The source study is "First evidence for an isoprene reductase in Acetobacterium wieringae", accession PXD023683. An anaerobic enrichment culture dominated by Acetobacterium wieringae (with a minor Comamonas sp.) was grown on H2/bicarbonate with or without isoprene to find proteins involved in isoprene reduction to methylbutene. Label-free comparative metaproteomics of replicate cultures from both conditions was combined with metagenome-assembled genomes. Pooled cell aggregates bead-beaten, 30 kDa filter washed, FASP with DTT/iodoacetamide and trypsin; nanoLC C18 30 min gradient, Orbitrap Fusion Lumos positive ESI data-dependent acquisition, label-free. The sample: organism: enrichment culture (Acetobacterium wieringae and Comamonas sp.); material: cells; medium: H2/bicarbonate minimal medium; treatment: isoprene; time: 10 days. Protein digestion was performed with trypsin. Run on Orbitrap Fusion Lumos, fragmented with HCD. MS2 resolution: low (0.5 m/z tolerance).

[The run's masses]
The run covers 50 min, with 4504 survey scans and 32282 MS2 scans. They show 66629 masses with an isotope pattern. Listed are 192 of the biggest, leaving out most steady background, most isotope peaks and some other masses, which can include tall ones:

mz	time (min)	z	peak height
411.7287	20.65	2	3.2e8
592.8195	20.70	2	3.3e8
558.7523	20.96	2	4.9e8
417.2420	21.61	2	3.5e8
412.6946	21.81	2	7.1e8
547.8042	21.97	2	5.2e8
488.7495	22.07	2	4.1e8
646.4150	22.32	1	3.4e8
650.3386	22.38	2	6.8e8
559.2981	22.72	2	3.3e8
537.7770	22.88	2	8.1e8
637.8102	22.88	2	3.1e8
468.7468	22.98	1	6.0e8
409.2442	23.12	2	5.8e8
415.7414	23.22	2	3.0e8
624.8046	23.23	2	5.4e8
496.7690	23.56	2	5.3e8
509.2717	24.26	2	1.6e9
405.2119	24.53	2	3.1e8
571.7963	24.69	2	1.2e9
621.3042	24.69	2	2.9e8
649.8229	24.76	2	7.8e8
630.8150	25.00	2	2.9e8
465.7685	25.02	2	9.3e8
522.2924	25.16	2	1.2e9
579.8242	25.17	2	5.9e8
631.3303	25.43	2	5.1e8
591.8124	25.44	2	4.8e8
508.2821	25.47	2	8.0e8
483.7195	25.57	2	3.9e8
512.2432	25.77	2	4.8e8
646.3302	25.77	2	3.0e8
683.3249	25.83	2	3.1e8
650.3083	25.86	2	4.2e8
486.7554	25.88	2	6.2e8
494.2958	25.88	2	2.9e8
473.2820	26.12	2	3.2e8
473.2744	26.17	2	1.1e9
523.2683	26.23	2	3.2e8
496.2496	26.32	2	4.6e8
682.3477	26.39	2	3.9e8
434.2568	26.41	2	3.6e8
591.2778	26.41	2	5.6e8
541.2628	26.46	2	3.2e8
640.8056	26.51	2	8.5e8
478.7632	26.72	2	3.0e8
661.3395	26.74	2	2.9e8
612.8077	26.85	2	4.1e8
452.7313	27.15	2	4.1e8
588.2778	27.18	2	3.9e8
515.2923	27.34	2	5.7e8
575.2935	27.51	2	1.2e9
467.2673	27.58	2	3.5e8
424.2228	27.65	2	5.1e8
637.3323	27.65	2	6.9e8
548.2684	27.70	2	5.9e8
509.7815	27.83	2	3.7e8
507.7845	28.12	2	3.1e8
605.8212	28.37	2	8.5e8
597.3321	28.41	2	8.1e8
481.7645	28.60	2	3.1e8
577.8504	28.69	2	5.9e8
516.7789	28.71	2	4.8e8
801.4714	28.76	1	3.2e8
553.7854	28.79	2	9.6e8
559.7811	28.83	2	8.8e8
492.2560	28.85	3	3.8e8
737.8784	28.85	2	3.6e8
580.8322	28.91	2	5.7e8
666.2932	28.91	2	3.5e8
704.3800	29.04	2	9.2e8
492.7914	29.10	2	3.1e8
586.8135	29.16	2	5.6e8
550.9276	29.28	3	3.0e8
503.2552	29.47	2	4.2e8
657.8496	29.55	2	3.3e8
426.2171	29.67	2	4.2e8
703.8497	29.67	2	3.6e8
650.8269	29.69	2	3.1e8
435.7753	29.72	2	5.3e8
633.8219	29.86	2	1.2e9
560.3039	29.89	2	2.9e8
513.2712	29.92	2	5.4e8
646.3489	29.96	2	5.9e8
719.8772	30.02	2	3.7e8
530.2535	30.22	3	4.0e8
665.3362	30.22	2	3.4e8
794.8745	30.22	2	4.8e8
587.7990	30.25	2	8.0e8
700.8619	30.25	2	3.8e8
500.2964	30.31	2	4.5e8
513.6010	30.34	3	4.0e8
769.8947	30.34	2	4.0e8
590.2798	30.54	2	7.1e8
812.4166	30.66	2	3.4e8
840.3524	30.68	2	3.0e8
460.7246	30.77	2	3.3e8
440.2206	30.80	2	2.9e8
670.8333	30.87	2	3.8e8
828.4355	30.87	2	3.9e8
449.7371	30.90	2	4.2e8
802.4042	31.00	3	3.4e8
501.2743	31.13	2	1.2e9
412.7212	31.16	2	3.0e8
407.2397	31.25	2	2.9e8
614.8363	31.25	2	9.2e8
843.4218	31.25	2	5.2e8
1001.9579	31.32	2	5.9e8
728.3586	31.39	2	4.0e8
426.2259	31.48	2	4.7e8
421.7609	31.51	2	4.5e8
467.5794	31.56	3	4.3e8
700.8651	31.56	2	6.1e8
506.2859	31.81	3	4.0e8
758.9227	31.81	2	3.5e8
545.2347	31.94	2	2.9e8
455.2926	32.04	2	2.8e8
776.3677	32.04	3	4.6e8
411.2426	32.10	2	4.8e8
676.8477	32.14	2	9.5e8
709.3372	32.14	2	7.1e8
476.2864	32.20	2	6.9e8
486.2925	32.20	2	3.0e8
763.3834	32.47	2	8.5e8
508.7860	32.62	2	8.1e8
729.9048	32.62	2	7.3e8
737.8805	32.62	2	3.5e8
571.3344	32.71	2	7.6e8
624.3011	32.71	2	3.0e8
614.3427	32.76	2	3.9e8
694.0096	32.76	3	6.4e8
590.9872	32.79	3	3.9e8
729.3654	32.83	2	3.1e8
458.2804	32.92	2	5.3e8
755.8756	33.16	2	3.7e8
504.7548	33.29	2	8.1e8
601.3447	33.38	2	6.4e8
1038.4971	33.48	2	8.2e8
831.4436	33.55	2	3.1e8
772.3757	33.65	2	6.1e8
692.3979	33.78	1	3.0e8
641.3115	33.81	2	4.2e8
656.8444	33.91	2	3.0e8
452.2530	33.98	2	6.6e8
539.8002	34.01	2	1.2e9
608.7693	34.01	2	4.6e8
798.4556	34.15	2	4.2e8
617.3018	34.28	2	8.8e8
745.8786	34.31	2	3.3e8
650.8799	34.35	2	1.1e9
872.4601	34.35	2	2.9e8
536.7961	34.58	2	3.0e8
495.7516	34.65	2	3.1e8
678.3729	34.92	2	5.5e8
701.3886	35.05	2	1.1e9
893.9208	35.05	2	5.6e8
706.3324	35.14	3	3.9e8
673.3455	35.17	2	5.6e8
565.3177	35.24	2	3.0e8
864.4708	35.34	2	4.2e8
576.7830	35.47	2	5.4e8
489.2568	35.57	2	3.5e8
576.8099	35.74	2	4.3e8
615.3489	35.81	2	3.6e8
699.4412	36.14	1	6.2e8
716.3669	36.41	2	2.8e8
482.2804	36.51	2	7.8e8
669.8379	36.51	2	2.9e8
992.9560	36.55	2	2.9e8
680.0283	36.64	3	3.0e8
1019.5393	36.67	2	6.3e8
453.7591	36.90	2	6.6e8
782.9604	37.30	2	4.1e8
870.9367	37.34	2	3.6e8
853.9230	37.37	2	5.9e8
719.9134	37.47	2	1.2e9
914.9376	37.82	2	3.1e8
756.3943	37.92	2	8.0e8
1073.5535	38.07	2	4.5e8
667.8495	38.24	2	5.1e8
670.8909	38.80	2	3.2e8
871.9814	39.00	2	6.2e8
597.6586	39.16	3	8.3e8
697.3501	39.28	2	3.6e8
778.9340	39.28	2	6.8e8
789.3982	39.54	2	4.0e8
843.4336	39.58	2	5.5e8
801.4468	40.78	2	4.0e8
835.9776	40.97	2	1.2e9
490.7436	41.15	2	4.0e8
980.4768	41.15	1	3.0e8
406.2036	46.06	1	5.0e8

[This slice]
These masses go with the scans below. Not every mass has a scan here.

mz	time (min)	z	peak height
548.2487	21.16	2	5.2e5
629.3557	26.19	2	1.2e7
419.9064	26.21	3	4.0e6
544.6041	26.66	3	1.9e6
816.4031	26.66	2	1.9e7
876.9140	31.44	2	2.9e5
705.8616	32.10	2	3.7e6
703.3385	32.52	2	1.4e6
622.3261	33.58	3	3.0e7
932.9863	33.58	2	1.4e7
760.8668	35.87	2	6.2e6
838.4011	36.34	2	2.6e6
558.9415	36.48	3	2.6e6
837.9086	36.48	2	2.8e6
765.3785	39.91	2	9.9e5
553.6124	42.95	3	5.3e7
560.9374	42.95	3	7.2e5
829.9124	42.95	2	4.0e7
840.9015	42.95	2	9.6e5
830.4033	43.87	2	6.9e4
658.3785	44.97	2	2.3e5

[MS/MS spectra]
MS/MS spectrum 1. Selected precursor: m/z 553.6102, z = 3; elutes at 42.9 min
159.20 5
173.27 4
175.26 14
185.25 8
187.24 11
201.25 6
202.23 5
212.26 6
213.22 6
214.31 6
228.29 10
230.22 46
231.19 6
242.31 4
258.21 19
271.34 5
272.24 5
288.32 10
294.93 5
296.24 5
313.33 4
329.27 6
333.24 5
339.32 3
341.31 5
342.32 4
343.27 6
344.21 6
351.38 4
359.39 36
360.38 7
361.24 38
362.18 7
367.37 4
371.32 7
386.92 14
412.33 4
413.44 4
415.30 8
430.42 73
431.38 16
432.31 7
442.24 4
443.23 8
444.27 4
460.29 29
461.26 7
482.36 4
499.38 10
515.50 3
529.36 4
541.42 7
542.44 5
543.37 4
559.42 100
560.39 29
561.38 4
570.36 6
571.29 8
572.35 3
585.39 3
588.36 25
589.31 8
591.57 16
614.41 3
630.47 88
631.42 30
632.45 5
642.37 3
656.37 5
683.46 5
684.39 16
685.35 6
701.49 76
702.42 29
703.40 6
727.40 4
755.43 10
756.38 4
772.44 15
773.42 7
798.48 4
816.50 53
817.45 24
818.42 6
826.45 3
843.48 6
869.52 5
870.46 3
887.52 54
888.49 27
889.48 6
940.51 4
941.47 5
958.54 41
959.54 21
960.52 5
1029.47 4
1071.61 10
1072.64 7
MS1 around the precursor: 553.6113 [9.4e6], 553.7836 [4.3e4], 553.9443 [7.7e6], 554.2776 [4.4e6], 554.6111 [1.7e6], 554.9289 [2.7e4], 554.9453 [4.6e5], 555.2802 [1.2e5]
Putative peptide: DNMVQIAADAAEAAIR
Chance of being right: 99%
Fragment assignments:
* 175.26 = y1
* 230.22 = b2
* 288.32 = y2
* 333.24 = a3
* 341.31 = y3-H2O
* 344.21 = b3-NH3
* 359.39 = y3
* 360.38 = y3 isotope
* 361.24 = b3
* 362.18 = b3 isotope
* 386.92 = b7^2
* 412.33 = y4-H2O
* 430.42 = y4
* 431.38 = y4 isotope
* 442.24 = b4-H2O
* 443.23 = b4-NH3
* 460.29 = b4
* 461.26 = b4 isotope
* 541.42 = y5-H2O
* 559.42 = y5
* 570.36 = b5-H2O
* 571.29 = b5-NH3
* 572.35 = b5-NH3 isotope
* 588.36 = b5
* 589.31 = b5 isotope
* 591.57 = y12-H2O^2
* 630.47 = y6
* 631.42 = y6 isotope
* 684.39 = b6-NH3 or y7-NH3
* 701.49 = y7
* 702.42 = y7 isotope
* 755.43 = b7-NH3
* 756.38 = b7-NH3 isotope
* 772.44 = b7
* 773.42 = b7 isotope
* 816.50 = y8
* 817.45 = y8 isotope
* 843.48 = b8
* 887.52 = y9
* 888.49 = y9 isotope
* 958.54 = b9 or y10
* 1029.47 = b10
* 1071.61 = y11
* 1072.64 = y11 isotope

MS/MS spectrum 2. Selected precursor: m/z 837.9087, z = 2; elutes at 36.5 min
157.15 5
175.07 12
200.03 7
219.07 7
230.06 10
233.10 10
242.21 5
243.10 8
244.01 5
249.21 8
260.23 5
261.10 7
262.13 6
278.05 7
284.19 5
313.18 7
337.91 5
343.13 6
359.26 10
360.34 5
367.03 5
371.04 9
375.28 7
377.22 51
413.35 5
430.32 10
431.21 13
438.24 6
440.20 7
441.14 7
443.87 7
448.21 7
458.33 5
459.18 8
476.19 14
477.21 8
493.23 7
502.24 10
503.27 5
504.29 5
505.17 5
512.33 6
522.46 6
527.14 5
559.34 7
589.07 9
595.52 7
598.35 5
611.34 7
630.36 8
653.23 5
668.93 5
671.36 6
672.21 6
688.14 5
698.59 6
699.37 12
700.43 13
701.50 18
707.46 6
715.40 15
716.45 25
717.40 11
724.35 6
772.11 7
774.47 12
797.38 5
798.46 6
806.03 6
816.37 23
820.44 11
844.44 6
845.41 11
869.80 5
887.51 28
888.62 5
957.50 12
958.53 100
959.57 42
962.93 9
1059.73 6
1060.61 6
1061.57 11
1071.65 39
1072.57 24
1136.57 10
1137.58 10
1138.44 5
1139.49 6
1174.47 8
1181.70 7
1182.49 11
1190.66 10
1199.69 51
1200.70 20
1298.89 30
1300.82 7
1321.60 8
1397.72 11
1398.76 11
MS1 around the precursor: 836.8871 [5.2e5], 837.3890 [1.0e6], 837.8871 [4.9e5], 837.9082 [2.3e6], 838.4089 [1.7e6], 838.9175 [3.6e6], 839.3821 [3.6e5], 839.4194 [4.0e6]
Against scan 1, this peptide measures about 15.99 Da heavier. Recurring here: that scan's y3, y4, y5, y6, y7, y8, y9 and y11. Moved by the same mass: that scan's b3 to 377.22, b4 to 476.19.
Putative peptide: DNM[+15.9949]VQIAADAAEAAIR
Chance of being right: 99%
Fragment assignments:
* 157.15 = y1-H2O
* 175.07 = y1
* 230.06 = b2
* 359.26 = y3
* 377.22 = b3
* 413.35 = y4-NH3
* 430.32 = y4
* 448.21 = a4
* 458.33 = b4-H2O
* 459.18 = b4-NH3
* 476.19 = b4
* 559.34 = y5
* 630.36 = y6
* 699.37 = b6-H2O
* 700.43 = b6-NH3
* 701.50 = y7
* 717.40 = b6
* 798.46 = y8-H2O
* 816.37 = y8
* 887.51 = y9
* 888.62 = y9 isotope
* 957.50 = b9-NH3
* 958.53 = y10
* 959.57 = y10 isotope
* 1071.65 = y11
* 1072.57 = y11 isotope
* 1181.70 = y12-H2O
* 1199.69 = y12
* 1200.70 = y12 isotope
* 1298.89 = y13

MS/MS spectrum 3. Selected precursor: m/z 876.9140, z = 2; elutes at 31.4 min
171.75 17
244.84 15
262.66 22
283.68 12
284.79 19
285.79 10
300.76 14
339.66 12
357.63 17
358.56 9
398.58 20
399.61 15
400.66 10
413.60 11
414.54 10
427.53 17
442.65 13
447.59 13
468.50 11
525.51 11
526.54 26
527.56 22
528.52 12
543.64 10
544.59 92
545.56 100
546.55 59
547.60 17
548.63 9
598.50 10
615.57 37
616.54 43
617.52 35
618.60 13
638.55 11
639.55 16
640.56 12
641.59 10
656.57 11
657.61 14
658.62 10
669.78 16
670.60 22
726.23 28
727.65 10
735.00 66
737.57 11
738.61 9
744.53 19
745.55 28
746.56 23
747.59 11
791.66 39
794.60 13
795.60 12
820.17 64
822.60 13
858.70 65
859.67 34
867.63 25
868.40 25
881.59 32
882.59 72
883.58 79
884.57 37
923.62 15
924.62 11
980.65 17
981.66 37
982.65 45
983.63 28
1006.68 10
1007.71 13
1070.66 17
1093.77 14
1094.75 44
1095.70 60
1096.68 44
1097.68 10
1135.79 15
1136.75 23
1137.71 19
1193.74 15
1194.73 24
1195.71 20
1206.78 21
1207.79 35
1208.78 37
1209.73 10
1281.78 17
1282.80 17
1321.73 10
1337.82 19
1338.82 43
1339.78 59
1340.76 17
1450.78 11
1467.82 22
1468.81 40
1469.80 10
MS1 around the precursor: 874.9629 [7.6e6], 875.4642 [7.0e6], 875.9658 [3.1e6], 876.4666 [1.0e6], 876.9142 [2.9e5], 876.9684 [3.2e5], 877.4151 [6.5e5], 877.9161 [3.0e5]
Putative peptide: no confident match

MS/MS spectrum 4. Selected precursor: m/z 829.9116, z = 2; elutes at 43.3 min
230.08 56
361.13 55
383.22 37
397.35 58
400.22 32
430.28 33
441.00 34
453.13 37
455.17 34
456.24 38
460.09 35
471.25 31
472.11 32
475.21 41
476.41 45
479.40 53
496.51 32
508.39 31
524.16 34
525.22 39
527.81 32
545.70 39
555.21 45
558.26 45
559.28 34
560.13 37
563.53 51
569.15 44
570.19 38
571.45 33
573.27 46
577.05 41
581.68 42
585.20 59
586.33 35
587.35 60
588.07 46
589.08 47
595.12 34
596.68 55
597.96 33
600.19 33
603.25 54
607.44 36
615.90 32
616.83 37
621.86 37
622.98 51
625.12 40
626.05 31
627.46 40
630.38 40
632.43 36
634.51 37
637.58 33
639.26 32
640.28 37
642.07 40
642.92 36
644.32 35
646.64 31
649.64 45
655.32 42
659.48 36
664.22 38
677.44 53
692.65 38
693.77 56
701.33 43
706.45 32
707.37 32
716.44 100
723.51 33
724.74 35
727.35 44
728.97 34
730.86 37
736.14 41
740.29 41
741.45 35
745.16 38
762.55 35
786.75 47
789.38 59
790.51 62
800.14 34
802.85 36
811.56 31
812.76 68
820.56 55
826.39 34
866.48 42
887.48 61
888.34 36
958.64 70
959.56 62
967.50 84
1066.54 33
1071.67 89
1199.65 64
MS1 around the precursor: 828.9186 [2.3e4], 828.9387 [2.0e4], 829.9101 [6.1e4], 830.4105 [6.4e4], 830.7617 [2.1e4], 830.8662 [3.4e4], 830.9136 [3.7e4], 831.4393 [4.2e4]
The same neutral mass as scan 1, at another charge and at about the same time. The peaks in common include scan 1's b2, b3, y4, y6, y9 and y11.
Putative peptide: DNMVQIAADAAEAAIR
Chance of being right: 99%
Fragment assignments:
* 230.08 = b2
* 361.13 = b3
* 430.28 = y4
* 630.38 = y6
* 701.33 = b6 or y7
* 887.48 = y9
* 888.34 = y9 isotope
* 958.64 = y10
* 1071.67 = y11
* 1199.65 = y12

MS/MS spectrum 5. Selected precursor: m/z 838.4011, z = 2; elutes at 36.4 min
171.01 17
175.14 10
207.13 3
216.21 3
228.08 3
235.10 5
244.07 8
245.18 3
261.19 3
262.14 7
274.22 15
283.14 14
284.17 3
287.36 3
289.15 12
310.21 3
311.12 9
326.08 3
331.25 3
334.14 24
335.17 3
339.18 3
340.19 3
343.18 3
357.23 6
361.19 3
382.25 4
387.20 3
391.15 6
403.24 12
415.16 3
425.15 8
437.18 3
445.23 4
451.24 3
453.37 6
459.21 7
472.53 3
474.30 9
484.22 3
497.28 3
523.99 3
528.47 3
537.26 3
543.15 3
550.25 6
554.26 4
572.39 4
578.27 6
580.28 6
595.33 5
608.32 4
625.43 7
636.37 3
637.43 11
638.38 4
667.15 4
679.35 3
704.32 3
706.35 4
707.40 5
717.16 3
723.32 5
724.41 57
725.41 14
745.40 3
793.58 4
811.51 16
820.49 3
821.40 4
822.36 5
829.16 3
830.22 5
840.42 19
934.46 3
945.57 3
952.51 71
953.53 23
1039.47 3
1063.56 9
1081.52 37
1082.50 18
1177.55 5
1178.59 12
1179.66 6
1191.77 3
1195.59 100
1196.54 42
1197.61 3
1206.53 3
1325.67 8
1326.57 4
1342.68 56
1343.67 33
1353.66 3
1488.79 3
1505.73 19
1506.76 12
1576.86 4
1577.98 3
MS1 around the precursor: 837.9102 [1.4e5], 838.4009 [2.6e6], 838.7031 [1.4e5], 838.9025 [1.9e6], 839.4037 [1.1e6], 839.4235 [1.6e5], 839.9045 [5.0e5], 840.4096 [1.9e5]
Putative peptide: VAYFNELDSYAEVR
Chance of being right: 99%
Fragment assignments:
* 171.01 = b2
* 175.14 = y1
* 274.22 = y2
* 334.14 = b3
* 403.24 = y3
* 453.37 = a4
* 474.30 = y4
* 578.27 = b5-NH3
* 595.33 = b5
* 637.43 = y5
* 638.38 = y5 isotope
* 724.41 = y6 or b6
* 820.49 = b7-NH3
* 821.40 = y7-H2O
* 822.36 = y7-NH3
* 952.51 = y8
* 953.53 = y8 isotope
* 1039.47 = b9
* 1063.56 = y9-H2O
* 1081.52 = y9
* 1082.50 = y9 isotope
* 1177.55 = y10-H2O
* 1178.59 = y10-NH3
* 1179.66 = y10-NH3 isotope
* 1195.59 = y10
* 1196.54 = y10 isotope
* 1325.67 = y11-NH3
* 1326.57 = y11-NH3 isotope
* 1342.68 = y11
* 1343.67 = y11 isotope
* 1488.79 = y12-NH3
* 1505.73 = y12
* 1506.76 = y12 isotope
* 1576.86 = y13
* 1577.98 = y13 isotope

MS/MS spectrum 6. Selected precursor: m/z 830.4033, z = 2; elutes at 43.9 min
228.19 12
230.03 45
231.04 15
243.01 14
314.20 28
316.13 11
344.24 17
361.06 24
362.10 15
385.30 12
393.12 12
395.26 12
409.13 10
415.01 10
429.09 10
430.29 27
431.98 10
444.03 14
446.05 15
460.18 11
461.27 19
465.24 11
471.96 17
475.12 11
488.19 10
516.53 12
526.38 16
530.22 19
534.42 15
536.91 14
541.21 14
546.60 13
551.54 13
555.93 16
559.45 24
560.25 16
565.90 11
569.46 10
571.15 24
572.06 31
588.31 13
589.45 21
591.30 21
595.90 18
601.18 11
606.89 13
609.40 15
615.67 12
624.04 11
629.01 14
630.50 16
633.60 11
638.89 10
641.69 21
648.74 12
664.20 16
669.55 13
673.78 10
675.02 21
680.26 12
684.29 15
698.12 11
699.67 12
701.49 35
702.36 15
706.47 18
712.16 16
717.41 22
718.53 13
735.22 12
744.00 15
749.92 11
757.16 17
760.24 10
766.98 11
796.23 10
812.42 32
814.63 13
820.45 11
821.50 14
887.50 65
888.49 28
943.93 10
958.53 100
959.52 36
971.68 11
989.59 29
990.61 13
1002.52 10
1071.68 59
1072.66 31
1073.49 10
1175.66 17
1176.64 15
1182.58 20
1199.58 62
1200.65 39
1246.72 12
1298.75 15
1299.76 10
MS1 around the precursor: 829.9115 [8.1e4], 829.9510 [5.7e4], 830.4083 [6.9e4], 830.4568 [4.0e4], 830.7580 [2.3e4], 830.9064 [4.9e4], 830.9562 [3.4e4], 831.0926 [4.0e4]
Against scan 1, the neutral mass is about 0.98 Da heavier. Shared peaks include that scan's y4, y5, y6, y7, y9 and y11.
Putative peptide: DN[+0.9840]MVQIAADAAEAAIR
Chance of being right: 65%
Competing matches: DNMVQ[+0.9840]IAADAAEAAIR, 35%
The doubt is over which residue is modified.
Fragment assignments under the best match:
* 344.24 = b3-H2O
* 430.29 = y4
* 461.27 = b4
* 559.45 = y5
* 589.45 = b5
* 630.50 = y6
* 701.49 = y7
* 702.36 = b6
* 821.50 = prec-H2O^2
* 887.50 = y9
* 888.49 = y9 isotope
* 958.53 = y10
* 1071.68 = y11
* 1072.66 = y11 isotope
* 1199.58 = y12
* 1200.65 = y12 isotope
* 1298.75 = y13
* 1299.76 = y13 isotope

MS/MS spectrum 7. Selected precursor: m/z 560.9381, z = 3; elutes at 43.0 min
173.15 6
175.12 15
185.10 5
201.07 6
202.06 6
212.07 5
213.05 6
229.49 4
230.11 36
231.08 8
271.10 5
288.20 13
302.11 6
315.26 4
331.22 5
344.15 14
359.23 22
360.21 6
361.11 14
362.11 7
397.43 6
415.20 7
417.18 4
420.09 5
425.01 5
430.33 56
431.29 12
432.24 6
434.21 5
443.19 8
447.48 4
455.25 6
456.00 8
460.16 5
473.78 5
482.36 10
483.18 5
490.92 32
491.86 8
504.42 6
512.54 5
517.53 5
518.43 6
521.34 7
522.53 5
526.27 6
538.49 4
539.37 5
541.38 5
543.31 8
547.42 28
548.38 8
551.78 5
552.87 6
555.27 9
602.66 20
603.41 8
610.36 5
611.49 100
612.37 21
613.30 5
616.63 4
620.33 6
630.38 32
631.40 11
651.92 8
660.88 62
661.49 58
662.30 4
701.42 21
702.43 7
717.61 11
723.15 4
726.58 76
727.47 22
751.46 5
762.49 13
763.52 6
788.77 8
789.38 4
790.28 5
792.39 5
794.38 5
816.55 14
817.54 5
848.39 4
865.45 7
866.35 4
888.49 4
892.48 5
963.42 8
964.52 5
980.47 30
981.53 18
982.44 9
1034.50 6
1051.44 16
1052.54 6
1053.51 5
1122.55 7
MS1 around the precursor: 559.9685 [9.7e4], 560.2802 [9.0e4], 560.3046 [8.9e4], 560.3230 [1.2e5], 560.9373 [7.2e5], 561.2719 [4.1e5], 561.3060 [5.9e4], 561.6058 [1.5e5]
Putative peptide: unassigned

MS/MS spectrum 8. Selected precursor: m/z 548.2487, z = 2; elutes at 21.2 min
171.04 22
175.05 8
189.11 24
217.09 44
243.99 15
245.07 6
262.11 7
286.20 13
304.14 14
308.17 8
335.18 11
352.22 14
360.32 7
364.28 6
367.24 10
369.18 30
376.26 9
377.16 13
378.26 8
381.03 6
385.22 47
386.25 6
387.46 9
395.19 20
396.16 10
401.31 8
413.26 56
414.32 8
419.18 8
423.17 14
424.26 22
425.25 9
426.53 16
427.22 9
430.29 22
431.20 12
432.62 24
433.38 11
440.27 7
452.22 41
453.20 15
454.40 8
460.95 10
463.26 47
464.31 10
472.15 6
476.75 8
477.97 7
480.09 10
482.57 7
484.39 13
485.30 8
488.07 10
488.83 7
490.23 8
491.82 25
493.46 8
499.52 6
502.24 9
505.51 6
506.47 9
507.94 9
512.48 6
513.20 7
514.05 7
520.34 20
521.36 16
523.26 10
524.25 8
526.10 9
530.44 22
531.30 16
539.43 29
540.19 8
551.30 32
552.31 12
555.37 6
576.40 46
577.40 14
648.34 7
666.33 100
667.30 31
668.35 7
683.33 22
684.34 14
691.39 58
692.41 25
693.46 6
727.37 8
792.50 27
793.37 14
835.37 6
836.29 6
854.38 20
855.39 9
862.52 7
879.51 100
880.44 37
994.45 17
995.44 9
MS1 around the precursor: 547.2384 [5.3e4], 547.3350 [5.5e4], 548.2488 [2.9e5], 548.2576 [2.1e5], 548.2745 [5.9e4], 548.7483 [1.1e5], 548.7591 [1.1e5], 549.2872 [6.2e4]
Putative peptide: TDSTDISNSR
Chance of being right: 99%
Fragment assignments:
* 175.05 = y1
* 189.11 = a2
* 217.09 = b2
* 262.11 = y2
* 286.20 = b3-H2O
* 304.14 = b3
* 376.26 = y3
* 377.16 = a4
* 440.27 = y8^2
* 463.26 = y4
* 464.31 = y4 isotope
* 502.24 = b5-H2O
* 520.34 = b5
* 539.43 = prec-H2O^2
* 576.40 = y5
* 577.40 = y5 isotope
* 691.39 = y6
* 692.41 = y6 isotope
* 792.50 = y7
* 793.37 = y7 isotope
* 862.52 = y8-NH3
* 879.51 = y8
* 880.44 = y8 isotope
* 994.45 = y9
* 995.44 = y9 isotope

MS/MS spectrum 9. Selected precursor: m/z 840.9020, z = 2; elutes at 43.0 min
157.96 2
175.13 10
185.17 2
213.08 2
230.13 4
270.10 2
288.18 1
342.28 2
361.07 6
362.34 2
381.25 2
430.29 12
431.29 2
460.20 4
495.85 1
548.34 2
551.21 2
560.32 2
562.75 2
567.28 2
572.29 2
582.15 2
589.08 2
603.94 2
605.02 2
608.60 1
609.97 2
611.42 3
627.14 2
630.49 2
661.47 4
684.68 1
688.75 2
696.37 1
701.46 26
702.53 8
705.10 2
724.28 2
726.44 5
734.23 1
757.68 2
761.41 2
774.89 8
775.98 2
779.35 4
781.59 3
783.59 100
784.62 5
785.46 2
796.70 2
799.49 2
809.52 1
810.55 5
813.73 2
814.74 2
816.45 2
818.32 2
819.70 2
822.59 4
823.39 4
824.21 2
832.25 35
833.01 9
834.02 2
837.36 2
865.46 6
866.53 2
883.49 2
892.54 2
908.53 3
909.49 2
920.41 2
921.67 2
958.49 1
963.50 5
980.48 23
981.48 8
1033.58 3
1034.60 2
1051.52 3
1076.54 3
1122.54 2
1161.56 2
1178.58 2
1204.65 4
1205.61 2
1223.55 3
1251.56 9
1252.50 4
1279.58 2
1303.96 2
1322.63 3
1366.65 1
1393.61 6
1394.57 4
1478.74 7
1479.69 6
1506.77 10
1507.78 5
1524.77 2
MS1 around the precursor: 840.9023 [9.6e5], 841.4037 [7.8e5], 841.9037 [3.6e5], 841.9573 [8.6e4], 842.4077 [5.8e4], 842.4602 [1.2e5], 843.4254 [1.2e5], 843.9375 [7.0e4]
Putative peptide: no peptide assigned

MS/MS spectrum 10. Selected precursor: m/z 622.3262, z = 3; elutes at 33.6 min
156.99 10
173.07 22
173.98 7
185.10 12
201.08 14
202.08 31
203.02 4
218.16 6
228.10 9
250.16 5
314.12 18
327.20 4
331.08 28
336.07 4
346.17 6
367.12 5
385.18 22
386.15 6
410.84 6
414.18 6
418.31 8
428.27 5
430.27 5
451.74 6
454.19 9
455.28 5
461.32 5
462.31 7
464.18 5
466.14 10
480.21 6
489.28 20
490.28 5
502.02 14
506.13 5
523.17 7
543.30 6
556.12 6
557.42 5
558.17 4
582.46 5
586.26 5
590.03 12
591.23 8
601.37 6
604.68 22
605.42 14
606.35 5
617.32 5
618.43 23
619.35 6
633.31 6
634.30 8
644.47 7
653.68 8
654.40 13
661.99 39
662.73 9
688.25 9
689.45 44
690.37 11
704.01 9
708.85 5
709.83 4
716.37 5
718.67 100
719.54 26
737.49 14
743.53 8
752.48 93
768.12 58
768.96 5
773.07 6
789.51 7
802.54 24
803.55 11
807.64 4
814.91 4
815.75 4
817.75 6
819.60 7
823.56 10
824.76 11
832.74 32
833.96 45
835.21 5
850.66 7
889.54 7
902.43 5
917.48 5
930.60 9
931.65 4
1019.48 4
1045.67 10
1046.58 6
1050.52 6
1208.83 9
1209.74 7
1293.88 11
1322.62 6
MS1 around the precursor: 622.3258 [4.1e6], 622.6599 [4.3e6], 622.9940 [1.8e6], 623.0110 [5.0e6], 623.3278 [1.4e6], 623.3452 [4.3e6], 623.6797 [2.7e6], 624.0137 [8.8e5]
Putative peptide: SNEVLNYDKIAEASLAK
Chance of being right: 99%
Fragment assignments:
* 185.10 = b2-NH3
* 201.08 = y2-NH3
* 202.08 = b2
* 218.16 = y2
* 314.12 = b3-NH3 or y3-NH3
* 331.08 = b3 or y3
* 418.31 = y4
* 430.27 = b4
* 466.14 = y9^2
* 489.28 = y5
* 490.28 = y5 isotope
* 543.30 = b5
* 604.68 = y11^2
* 618.43 = y6
* 619.35 = y6 isotope
* 661.99 = y12^2
* 689.45 = y7
* 690.37 = y7 isotope
* 718.67 = y13^2
* 768.12 = y14^2 or b14^2
* 802.54 = y8
* 803.55 = y8 isotope
* 823.56 = y15-H2O^2
* 824.76 = b15^2
* 832.74 = y15^2
* 889.54 = y16^2
* 930.60 = y9
* 931.65 = y9 isotope
* 1045.67 = y10
* 1046.58 = y10 isotope
* 1208.83 = y11
* 1209.74 = y11 isotope
* 1322.62 = y12

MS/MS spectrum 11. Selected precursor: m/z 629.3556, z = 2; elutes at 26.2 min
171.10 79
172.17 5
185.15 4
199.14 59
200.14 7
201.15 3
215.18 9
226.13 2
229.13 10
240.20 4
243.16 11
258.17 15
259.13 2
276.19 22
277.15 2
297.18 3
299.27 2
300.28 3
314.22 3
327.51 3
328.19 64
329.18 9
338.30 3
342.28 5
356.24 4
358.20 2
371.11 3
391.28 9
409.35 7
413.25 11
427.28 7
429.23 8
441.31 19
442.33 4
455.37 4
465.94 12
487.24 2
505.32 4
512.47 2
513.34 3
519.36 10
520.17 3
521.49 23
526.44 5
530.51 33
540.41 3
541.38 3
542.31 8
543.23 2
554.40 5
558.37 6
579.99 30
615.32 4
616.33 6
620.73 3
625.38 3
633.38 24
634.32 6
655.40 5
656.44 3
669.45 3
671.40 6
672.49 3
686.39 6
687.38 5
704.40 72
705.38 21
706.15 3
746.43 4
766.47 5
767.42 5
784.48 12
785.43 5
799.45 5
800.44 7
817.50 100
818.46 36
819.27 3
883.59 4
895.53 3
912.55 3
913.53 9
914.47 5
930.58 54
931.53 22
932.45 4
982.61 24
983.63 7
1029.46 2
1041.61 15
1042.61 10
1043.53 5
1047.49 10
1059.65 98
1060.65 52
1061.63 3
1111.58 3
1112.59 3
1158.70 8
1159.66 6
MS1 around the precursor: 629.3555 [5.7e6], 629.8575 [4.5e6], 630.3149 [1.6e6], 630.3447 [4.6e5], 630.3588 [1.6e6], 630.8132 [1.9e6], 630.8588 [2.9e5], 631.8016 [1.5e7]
Putative peptide: VVEIIANKDEK
Chance of being right: 99%
Fragment assignments:
* 171.10 = a2
* 199.14 = b2
* 258.17 = y2-H2O
* 276.19 = y2
* 300.28 = a3
* 328.19 = b3
* 391.28 = y3
* 413.25 = a4
* 441.31 = b4
* 442.33 = b4 isotope
* 465.94 = y8^2
* 519.36 = y4
* 520.17 = y4 isotope
* 521.49 = y9-H2O^2
* 526.44 = a5
* 530.51 = y9^2
* 554.40 = b5
* 579.99 = y10^2
* 615.32 = y5-H2O
* 616.33 = y5-NH3
* 625.38 = b6
* 633.38 = y5
* 634.32 = y5 isotope
* 686.39 = y6-H2O
* 704.40 = y6
* 705.38 = y6 isotope
* 799.45 = y7-H2O
* 800.44 = y7-NH3
* 817.50 = y7
* 818.46 = y7 isotope
* 912.55 = y8-H2O
* 913.53 = y8-NH3
* 914.47 = y8-NH3 isotope
* 930.58 = y8
* 931.53 = y8 isotope
* 982.61 = b9
* 983.63 = b9 isotope
* 1041.61 = y9-H2O
* 1059.65 = y9
* 1060.65 = y9 isotope
* 1111.58 = b10
* 1112.59 = b10 isotope
* 1158.70 = y10
* 1159.66 = y10 isotope

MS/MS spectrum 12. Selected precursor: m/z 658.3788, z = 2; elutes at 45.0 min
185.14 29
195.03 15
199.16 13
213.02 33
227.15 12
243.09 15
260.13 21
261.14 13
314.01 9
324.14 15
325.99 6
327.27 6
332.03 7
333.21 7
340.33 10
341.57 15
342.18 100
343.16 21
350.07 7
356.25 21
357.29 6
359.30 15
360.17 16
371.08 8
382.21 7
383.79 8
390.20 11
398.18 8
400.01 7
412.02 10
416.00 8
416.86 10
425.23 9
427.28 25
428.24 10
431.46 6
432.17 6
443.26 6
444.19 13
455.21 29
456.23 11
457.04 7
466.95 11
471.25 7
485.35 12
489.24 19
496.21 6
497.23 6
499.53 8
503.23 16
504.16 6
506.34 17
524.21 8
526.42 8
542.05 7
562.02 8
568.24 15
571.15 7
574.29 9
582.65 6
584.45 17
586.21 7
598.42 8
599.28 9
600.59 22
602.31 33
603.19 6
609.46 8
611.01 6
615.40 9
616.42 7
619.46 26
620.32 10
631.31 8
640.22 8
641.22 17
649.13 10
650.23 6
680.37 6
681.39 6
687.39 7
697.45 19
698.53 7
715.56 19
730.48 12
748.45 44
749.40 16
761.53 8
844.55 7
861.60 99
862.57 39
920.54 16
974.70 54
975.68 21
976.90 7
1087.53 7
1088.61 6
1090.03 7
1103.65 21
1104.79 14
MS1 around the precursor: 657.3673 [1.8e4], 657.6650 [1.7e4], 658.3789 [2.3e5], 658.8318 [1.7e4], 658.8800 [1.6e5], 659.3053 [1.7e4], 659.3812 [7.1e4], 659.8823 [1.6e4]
Putative peptide: DPEILEIFVIK
Chance of being right: 99%
Fragment assignments:
* 185.14 = a2
* 195.03 = b2-H2O
* 213.02 = b2
* 260.13 = y2
* 324.14 = b3-H2O
* 342.18 = b3
* 359.30 = y3
* 427.28 = a4
* 431.46 = y7^2
* 455.21 = b4
* 456.23 = b4 isotope
* 506.34 = y4
* 568.24 = b5
* 619.46 = y5
* 620.32 = y5 isotope
* 697.45 = b6
* 698.53 = b6 isotope
* 730.48 = y6-H2O
* 748.45 = y6
* 749.40 = y6 isotope
* 844.55 = y7-NH3
* 861.60 = y7
* 862.57 = y7 isotope
* 974.70 = y8
* 975.68 = y8 isotope
* 1103.65 = y9
* 1104.79 = y9 isotope

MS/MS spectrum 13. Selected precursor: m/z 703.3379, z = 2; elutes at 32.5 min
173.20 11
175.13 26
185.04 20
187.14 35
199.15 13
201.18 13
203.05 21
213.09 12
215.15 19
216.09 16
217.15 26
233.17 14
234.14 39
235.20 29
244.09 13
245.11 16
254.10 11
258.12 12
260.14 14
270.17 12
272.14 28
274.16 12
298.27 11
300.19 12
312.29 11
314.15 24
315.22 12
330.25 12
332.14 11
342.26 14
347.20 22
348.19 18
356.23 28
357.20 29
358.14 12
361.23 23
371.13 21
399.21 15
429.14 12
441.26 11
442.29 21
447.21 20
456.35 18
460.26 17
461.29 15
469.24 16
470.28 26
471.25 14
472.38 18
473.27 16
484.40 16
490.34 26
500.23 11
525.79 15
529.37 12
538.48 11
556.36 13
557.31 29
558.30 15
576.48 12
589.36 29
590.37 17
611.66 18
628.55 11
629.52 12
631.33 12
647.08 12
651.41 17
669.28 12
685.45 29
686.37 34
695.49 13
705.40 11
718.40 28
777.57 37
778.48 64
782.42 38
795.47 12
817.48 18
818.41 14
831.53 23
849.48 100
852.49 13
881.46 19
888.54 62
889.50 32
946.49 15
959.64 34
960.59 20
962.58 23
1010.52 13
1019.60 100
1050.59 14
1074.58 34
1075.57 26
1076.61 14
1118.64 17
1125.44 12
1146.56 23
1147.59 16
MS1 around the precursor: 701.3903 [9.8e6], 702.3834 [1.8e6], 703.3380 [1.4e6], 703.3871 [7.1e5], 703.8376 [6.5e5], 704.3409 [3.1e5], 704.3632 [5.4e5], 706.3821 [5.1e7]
Putative peptide: DSEDAGELVETIK
Chance of being right: 99%
Fragment assignments:
* 175.13 = a2
* 185.04 = b2-H2O
* 203.05 = b2
* 260.14 = y2
* 314.15 = b3-H2O
* 332.14 = b3
* 361.23 = y3
* 429.14 = b4-H2O
* 447.21 = b4
* 490.34 = y4
* 500.23 = b5-H2O
* 589.36 = y5
* 685.45 = y6-NH3
* 831.53 = y7
* 888.54 = y8
* 889.50 = y8 isotope
* 959.64 = y9
* 960.59 = y9 isotope
* 1074.58 = y10
* 1075.57 = y10 isotope
* 1146.56 = b11
* 1147.59 = b11 isotope

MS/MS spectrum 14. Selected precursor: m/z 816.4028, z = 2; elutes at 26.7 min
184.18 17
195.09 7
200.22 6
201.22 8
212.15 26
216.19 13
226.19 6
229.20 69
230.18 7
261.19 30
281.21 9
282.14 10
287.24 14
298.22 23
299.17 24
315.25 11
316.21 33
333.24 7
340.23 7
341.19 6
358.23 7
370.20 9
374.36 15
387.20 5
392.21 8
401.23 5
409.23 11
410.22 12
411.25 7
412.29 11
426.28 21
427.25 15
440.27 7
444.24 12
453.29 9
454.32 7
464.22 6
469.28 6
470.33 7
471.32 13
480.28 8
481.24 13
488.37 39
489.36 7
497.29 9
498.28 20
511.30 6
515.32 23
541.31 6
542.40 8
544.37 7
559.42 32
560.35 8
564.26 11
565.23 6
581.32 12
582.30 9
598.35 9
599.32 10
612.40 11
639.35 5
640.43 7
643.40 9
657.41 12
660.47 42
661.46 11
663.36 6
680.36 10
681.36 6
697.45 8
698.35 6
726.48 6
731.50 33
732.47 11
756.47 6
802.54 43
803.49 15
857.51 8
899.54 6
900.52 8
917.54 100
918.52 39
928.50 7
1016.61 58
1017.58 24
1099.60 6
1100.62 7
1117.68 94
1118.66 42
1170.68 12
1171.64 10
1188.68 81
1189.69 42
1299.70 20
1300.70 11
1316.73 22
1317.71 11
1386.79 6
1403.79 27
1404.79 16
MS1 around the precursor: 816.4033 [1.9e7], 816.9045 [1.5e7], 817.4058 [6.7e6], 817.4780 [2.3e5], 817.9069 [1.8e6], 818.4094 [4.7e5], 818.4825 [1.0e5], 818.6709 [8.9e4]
Putative peptide: NNSQATVDAATANINK
Chance of being right: 99%
Fragment assignments:
* 201.22 = a2
* 212.15 = b2-NH3
* 229.20 = b2
* 261.19 = y2
* 298.22 = b3-H2O
* 299.17 = b3-NH3
* 316.21 = b3
* 374.36 = y3
* 426.28 = b4-H2O
* 444.24 = b4
* 470.33 = y4-H2O
* 471.32 = y4-NH3
* 488.37 = y4
* 489.36 = y4 isotope
* 497.29 = b5-H2O
* 498.28 = b5-NH3
* 515.32 = b5
* 541.31 = y5-H2O
* 542.40 = y5-NH3
* 559.42 = y5
* 560.35 = y5 isotope
* 598.35 = b6-H2O
* 599.32 = b6-NH3
* 643.40 = y6-NH3
* 660.47 = y6
* 661.46 = y6 isotope
* 697.45 = b7-H2O
* 731.50 = y7
* 732.47 = y7 isotope
* 802.54 = y8
* 803.49 = y8 isotope
* 899.54 = y9-H2O
* 900.52 = y9-NH3
* 917.54 = y9
* 918.52 = y9 isotope
* 1016.61 = y10
* 1017.58 = y10 isotope
* 1099.60 = y11-H2O
* 1100.62 = y11-NH3
* 1117.68 = y11
* 1118.66 = y11 isotope
* 1170.68 = y12-H2O
* 1188.68 = y12
* 1189.69 = y12 isotope
* 1299.70 = y13-NH3
* 1300.70 = y13-NH3 isotope
* 1316.73 = y13
* 1317.71 = y13 isotope
* 1386.79 = y14-NH3
* 1403.79 = y14
* 1404.79 = y14 isotope

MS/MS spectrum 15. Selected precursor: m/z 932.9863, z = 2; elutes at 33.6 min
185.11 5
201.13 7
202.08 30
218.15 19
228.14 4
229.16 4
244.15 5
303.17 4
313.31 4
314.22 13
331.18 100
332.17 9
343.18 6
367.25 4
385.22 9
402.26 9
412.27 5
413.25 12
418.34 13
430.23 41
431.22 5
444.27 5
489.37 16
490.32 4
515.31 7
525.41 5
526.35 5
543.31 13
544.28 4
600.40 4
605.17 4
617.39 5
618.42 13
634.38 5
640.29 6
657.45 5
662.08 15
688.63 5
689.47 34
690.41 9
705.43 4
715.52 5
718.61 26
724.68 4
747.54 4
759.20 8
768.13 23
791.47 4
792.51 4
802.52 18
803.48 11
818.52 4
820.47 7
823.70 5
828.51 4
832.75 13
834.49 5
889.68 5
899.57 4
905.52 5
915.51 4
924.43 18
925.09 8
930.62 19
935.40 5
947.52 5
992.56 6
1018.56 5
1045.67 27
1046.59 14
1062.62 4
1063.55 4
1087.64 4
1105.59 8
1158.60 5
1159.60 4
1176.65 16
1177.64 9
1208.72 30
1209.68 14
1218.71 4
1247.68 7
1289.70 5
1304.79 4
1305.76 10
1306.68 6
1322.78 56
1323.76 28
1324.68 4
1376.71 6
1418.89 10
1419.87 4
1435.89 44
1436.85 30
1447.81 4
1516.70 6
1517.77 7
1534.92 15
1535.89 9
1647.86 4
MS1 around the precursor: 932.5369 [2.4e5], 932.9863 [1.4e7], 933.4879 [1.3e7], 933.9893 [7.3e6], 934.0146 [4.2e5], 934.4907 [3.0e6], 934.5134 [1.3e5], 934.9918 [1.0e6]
The same neutral mass as scan 10, in a different charge state and at about the same time. Shared peaks include scan 10's y9, y10, y11, y12, y12^2, y13^2, y15^2 and y16^2.
Putative peptide: SNEVLNYDKIAEASLAK
Chance of being right: 99%
Fragment assignments:
* 185.11 = b2-NH3
* 201.13 = y2-NH3
* 202.08 = b2
* 218.15 = y2
* 303.17 = a3
* 314.22 = b3-NH3 or y3-NH3
* 331.18 = b3
* 402.26 = a4
* 412.27 = b4-H2O
* 413.25 = b4-NH3
* 418.34 = y4
* 430.23 = b4
* 431.22 = b4 isotope
* 489.37 = y5
* 490.32 = y5 isotope
* 515.31 = a5
* 525.41 = b5-H2O
* 543.31 = b5
* 544.28 = b5 isotope
* 600.40 = y6-H2O
* 618.42 = y6
* 640.29 = b6-NH3
* 657.45 = b6
* 662.08 = y12^2
* 689.47 = y7
* 690.41 = y7 isotope
* 718.61 = y13^2
* 759.20 = y14-H2O^2 or b14-H2O^2
* 768.13 = y14^2 or b14^2
* 802.52 = y8
* 820.47 = b7
* 832.75 = y15^2
* 889.68 = y16^2
* 930.62 = y9
* 935.40 = b8
* 1045.67 = y10
* 1046.59 = y10 isotope
* 1063.55 = b9
* 1158.60 = b10-H2O
* 1176.65 = b10
* 1177.64 = b10 isotope
* 1208.72 = y11
* 1209.68 = y11 isotope
* 1247.68 = b11
* 1304.79 = y12-H2O
* 1305.76 = y12-NH3
* 1306.68 = y12-NH3 isotope
* 1322.78 = y12
* 1323.76 = y12 isotope
* 1376.71 = b12
* 1418.89 = y13-NH3
* 1435.89 = y13
* 1436.85 = y13 isotope
* 1447.81 = b13
* 1516.70 = b14-H2O
* 1517.77 = b14-NH3
* 1534.92 = y14
* 1535.89 = y14 isotope
* 1647.86 = b15

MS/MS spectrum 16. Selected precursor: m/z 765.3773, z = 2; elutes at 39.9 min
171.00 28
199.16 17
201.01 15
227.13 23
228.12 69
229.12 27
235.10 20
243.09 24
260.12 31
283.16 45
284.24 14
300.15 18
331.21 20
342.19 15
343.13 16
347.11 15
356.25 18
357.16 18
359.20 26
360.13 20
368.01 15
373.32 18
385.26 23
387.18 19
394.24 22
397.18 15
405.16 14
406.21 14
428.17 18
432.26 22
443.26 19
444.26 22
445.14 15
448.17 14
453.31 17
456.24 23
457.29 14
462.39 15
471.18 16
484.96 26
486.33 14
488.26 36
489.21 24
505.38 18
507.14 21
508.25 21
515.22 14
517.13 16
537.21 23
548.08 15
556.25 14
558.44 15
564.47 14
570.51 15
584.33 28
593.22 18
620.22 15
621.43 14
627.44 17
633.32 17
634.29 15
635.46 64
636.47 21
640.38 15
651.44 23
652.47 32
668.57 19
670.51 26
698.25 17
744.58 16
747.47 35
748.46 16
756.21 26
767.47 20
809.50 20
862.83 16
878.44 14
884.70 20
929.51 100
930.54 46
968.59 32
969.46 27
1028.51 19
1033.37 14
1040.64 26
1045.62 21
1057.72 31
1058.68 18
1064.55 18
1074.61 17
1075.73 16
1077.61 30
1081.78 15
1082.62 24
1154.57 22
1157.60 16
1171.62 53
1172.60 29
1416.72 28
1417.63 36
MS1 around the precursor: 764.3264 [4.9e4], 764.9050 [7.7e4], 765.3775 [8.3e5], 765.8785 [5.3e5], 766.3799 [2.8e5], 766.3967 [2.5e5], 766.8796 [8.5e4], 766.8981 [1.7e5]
Putative peptide: IGGMNQYMFDIIK
Chance of being right: 99%
Fragment assignments:
* 171.00 = b2
* 228.12 = b3
* 260.12 = y2
* 331.21 = a4
* 356.25 = y3-NH3
* 359.20 = b4
* 373.32 = y3
* 456.24 = b5-NH3
* 488.26 = y4
* 635.46 = y5
* 636.47 = y5 isotope
* 929.51 = y7
* 930.54 = y7 isotope
* 1057.72 = y8
* 1058.68 = y8 isotope
* 1154.57 = y9-NH3
* 1157.60 = b10
* 1171.62 = y9
* 1172.60 = y9 isotope
* 1416.72 = y12

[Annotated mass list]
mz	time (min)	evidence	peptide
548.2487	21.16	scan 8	TDSTDISNSR
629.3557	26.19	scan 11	VVEIIANKDEK
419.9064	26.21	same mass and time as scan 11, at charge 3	VVEIIANKDEK
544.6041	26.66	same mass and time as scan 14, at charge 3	NNSQATVDAATANINK
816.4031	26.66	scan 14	NNSQATVDAATANINK
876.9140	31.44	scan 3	not assigned
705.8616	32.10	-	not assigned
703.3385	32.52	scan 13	DSEDAGELVETIK
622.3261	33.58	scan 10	SNEVLNYDKIAEASLAK
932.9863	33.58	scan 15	SNEVLNYDKIAEASLAK
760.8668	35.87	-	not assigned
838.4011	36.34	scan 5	VAYFNELDSYAEVR
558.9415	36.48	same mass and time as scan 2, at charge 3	DNM[+15.9949]VQIAADAAEAAIR
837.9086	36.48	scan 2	DNM[+15.9949]VQIAADAAEAAIR
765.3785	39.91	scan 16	IGGMNQYMFDIIK
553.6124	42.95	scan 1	DNMVQIAADAAEAAIR
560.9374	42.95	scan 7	not assigned
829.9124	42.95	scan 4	DNMVQIAADAAEAAIR
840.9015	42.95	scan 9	not assigned
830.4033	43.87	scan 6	DN[+0.9840]MVQIAADAAEAAIR (site uncertain)
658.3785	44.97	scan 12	DPEILEIFVIK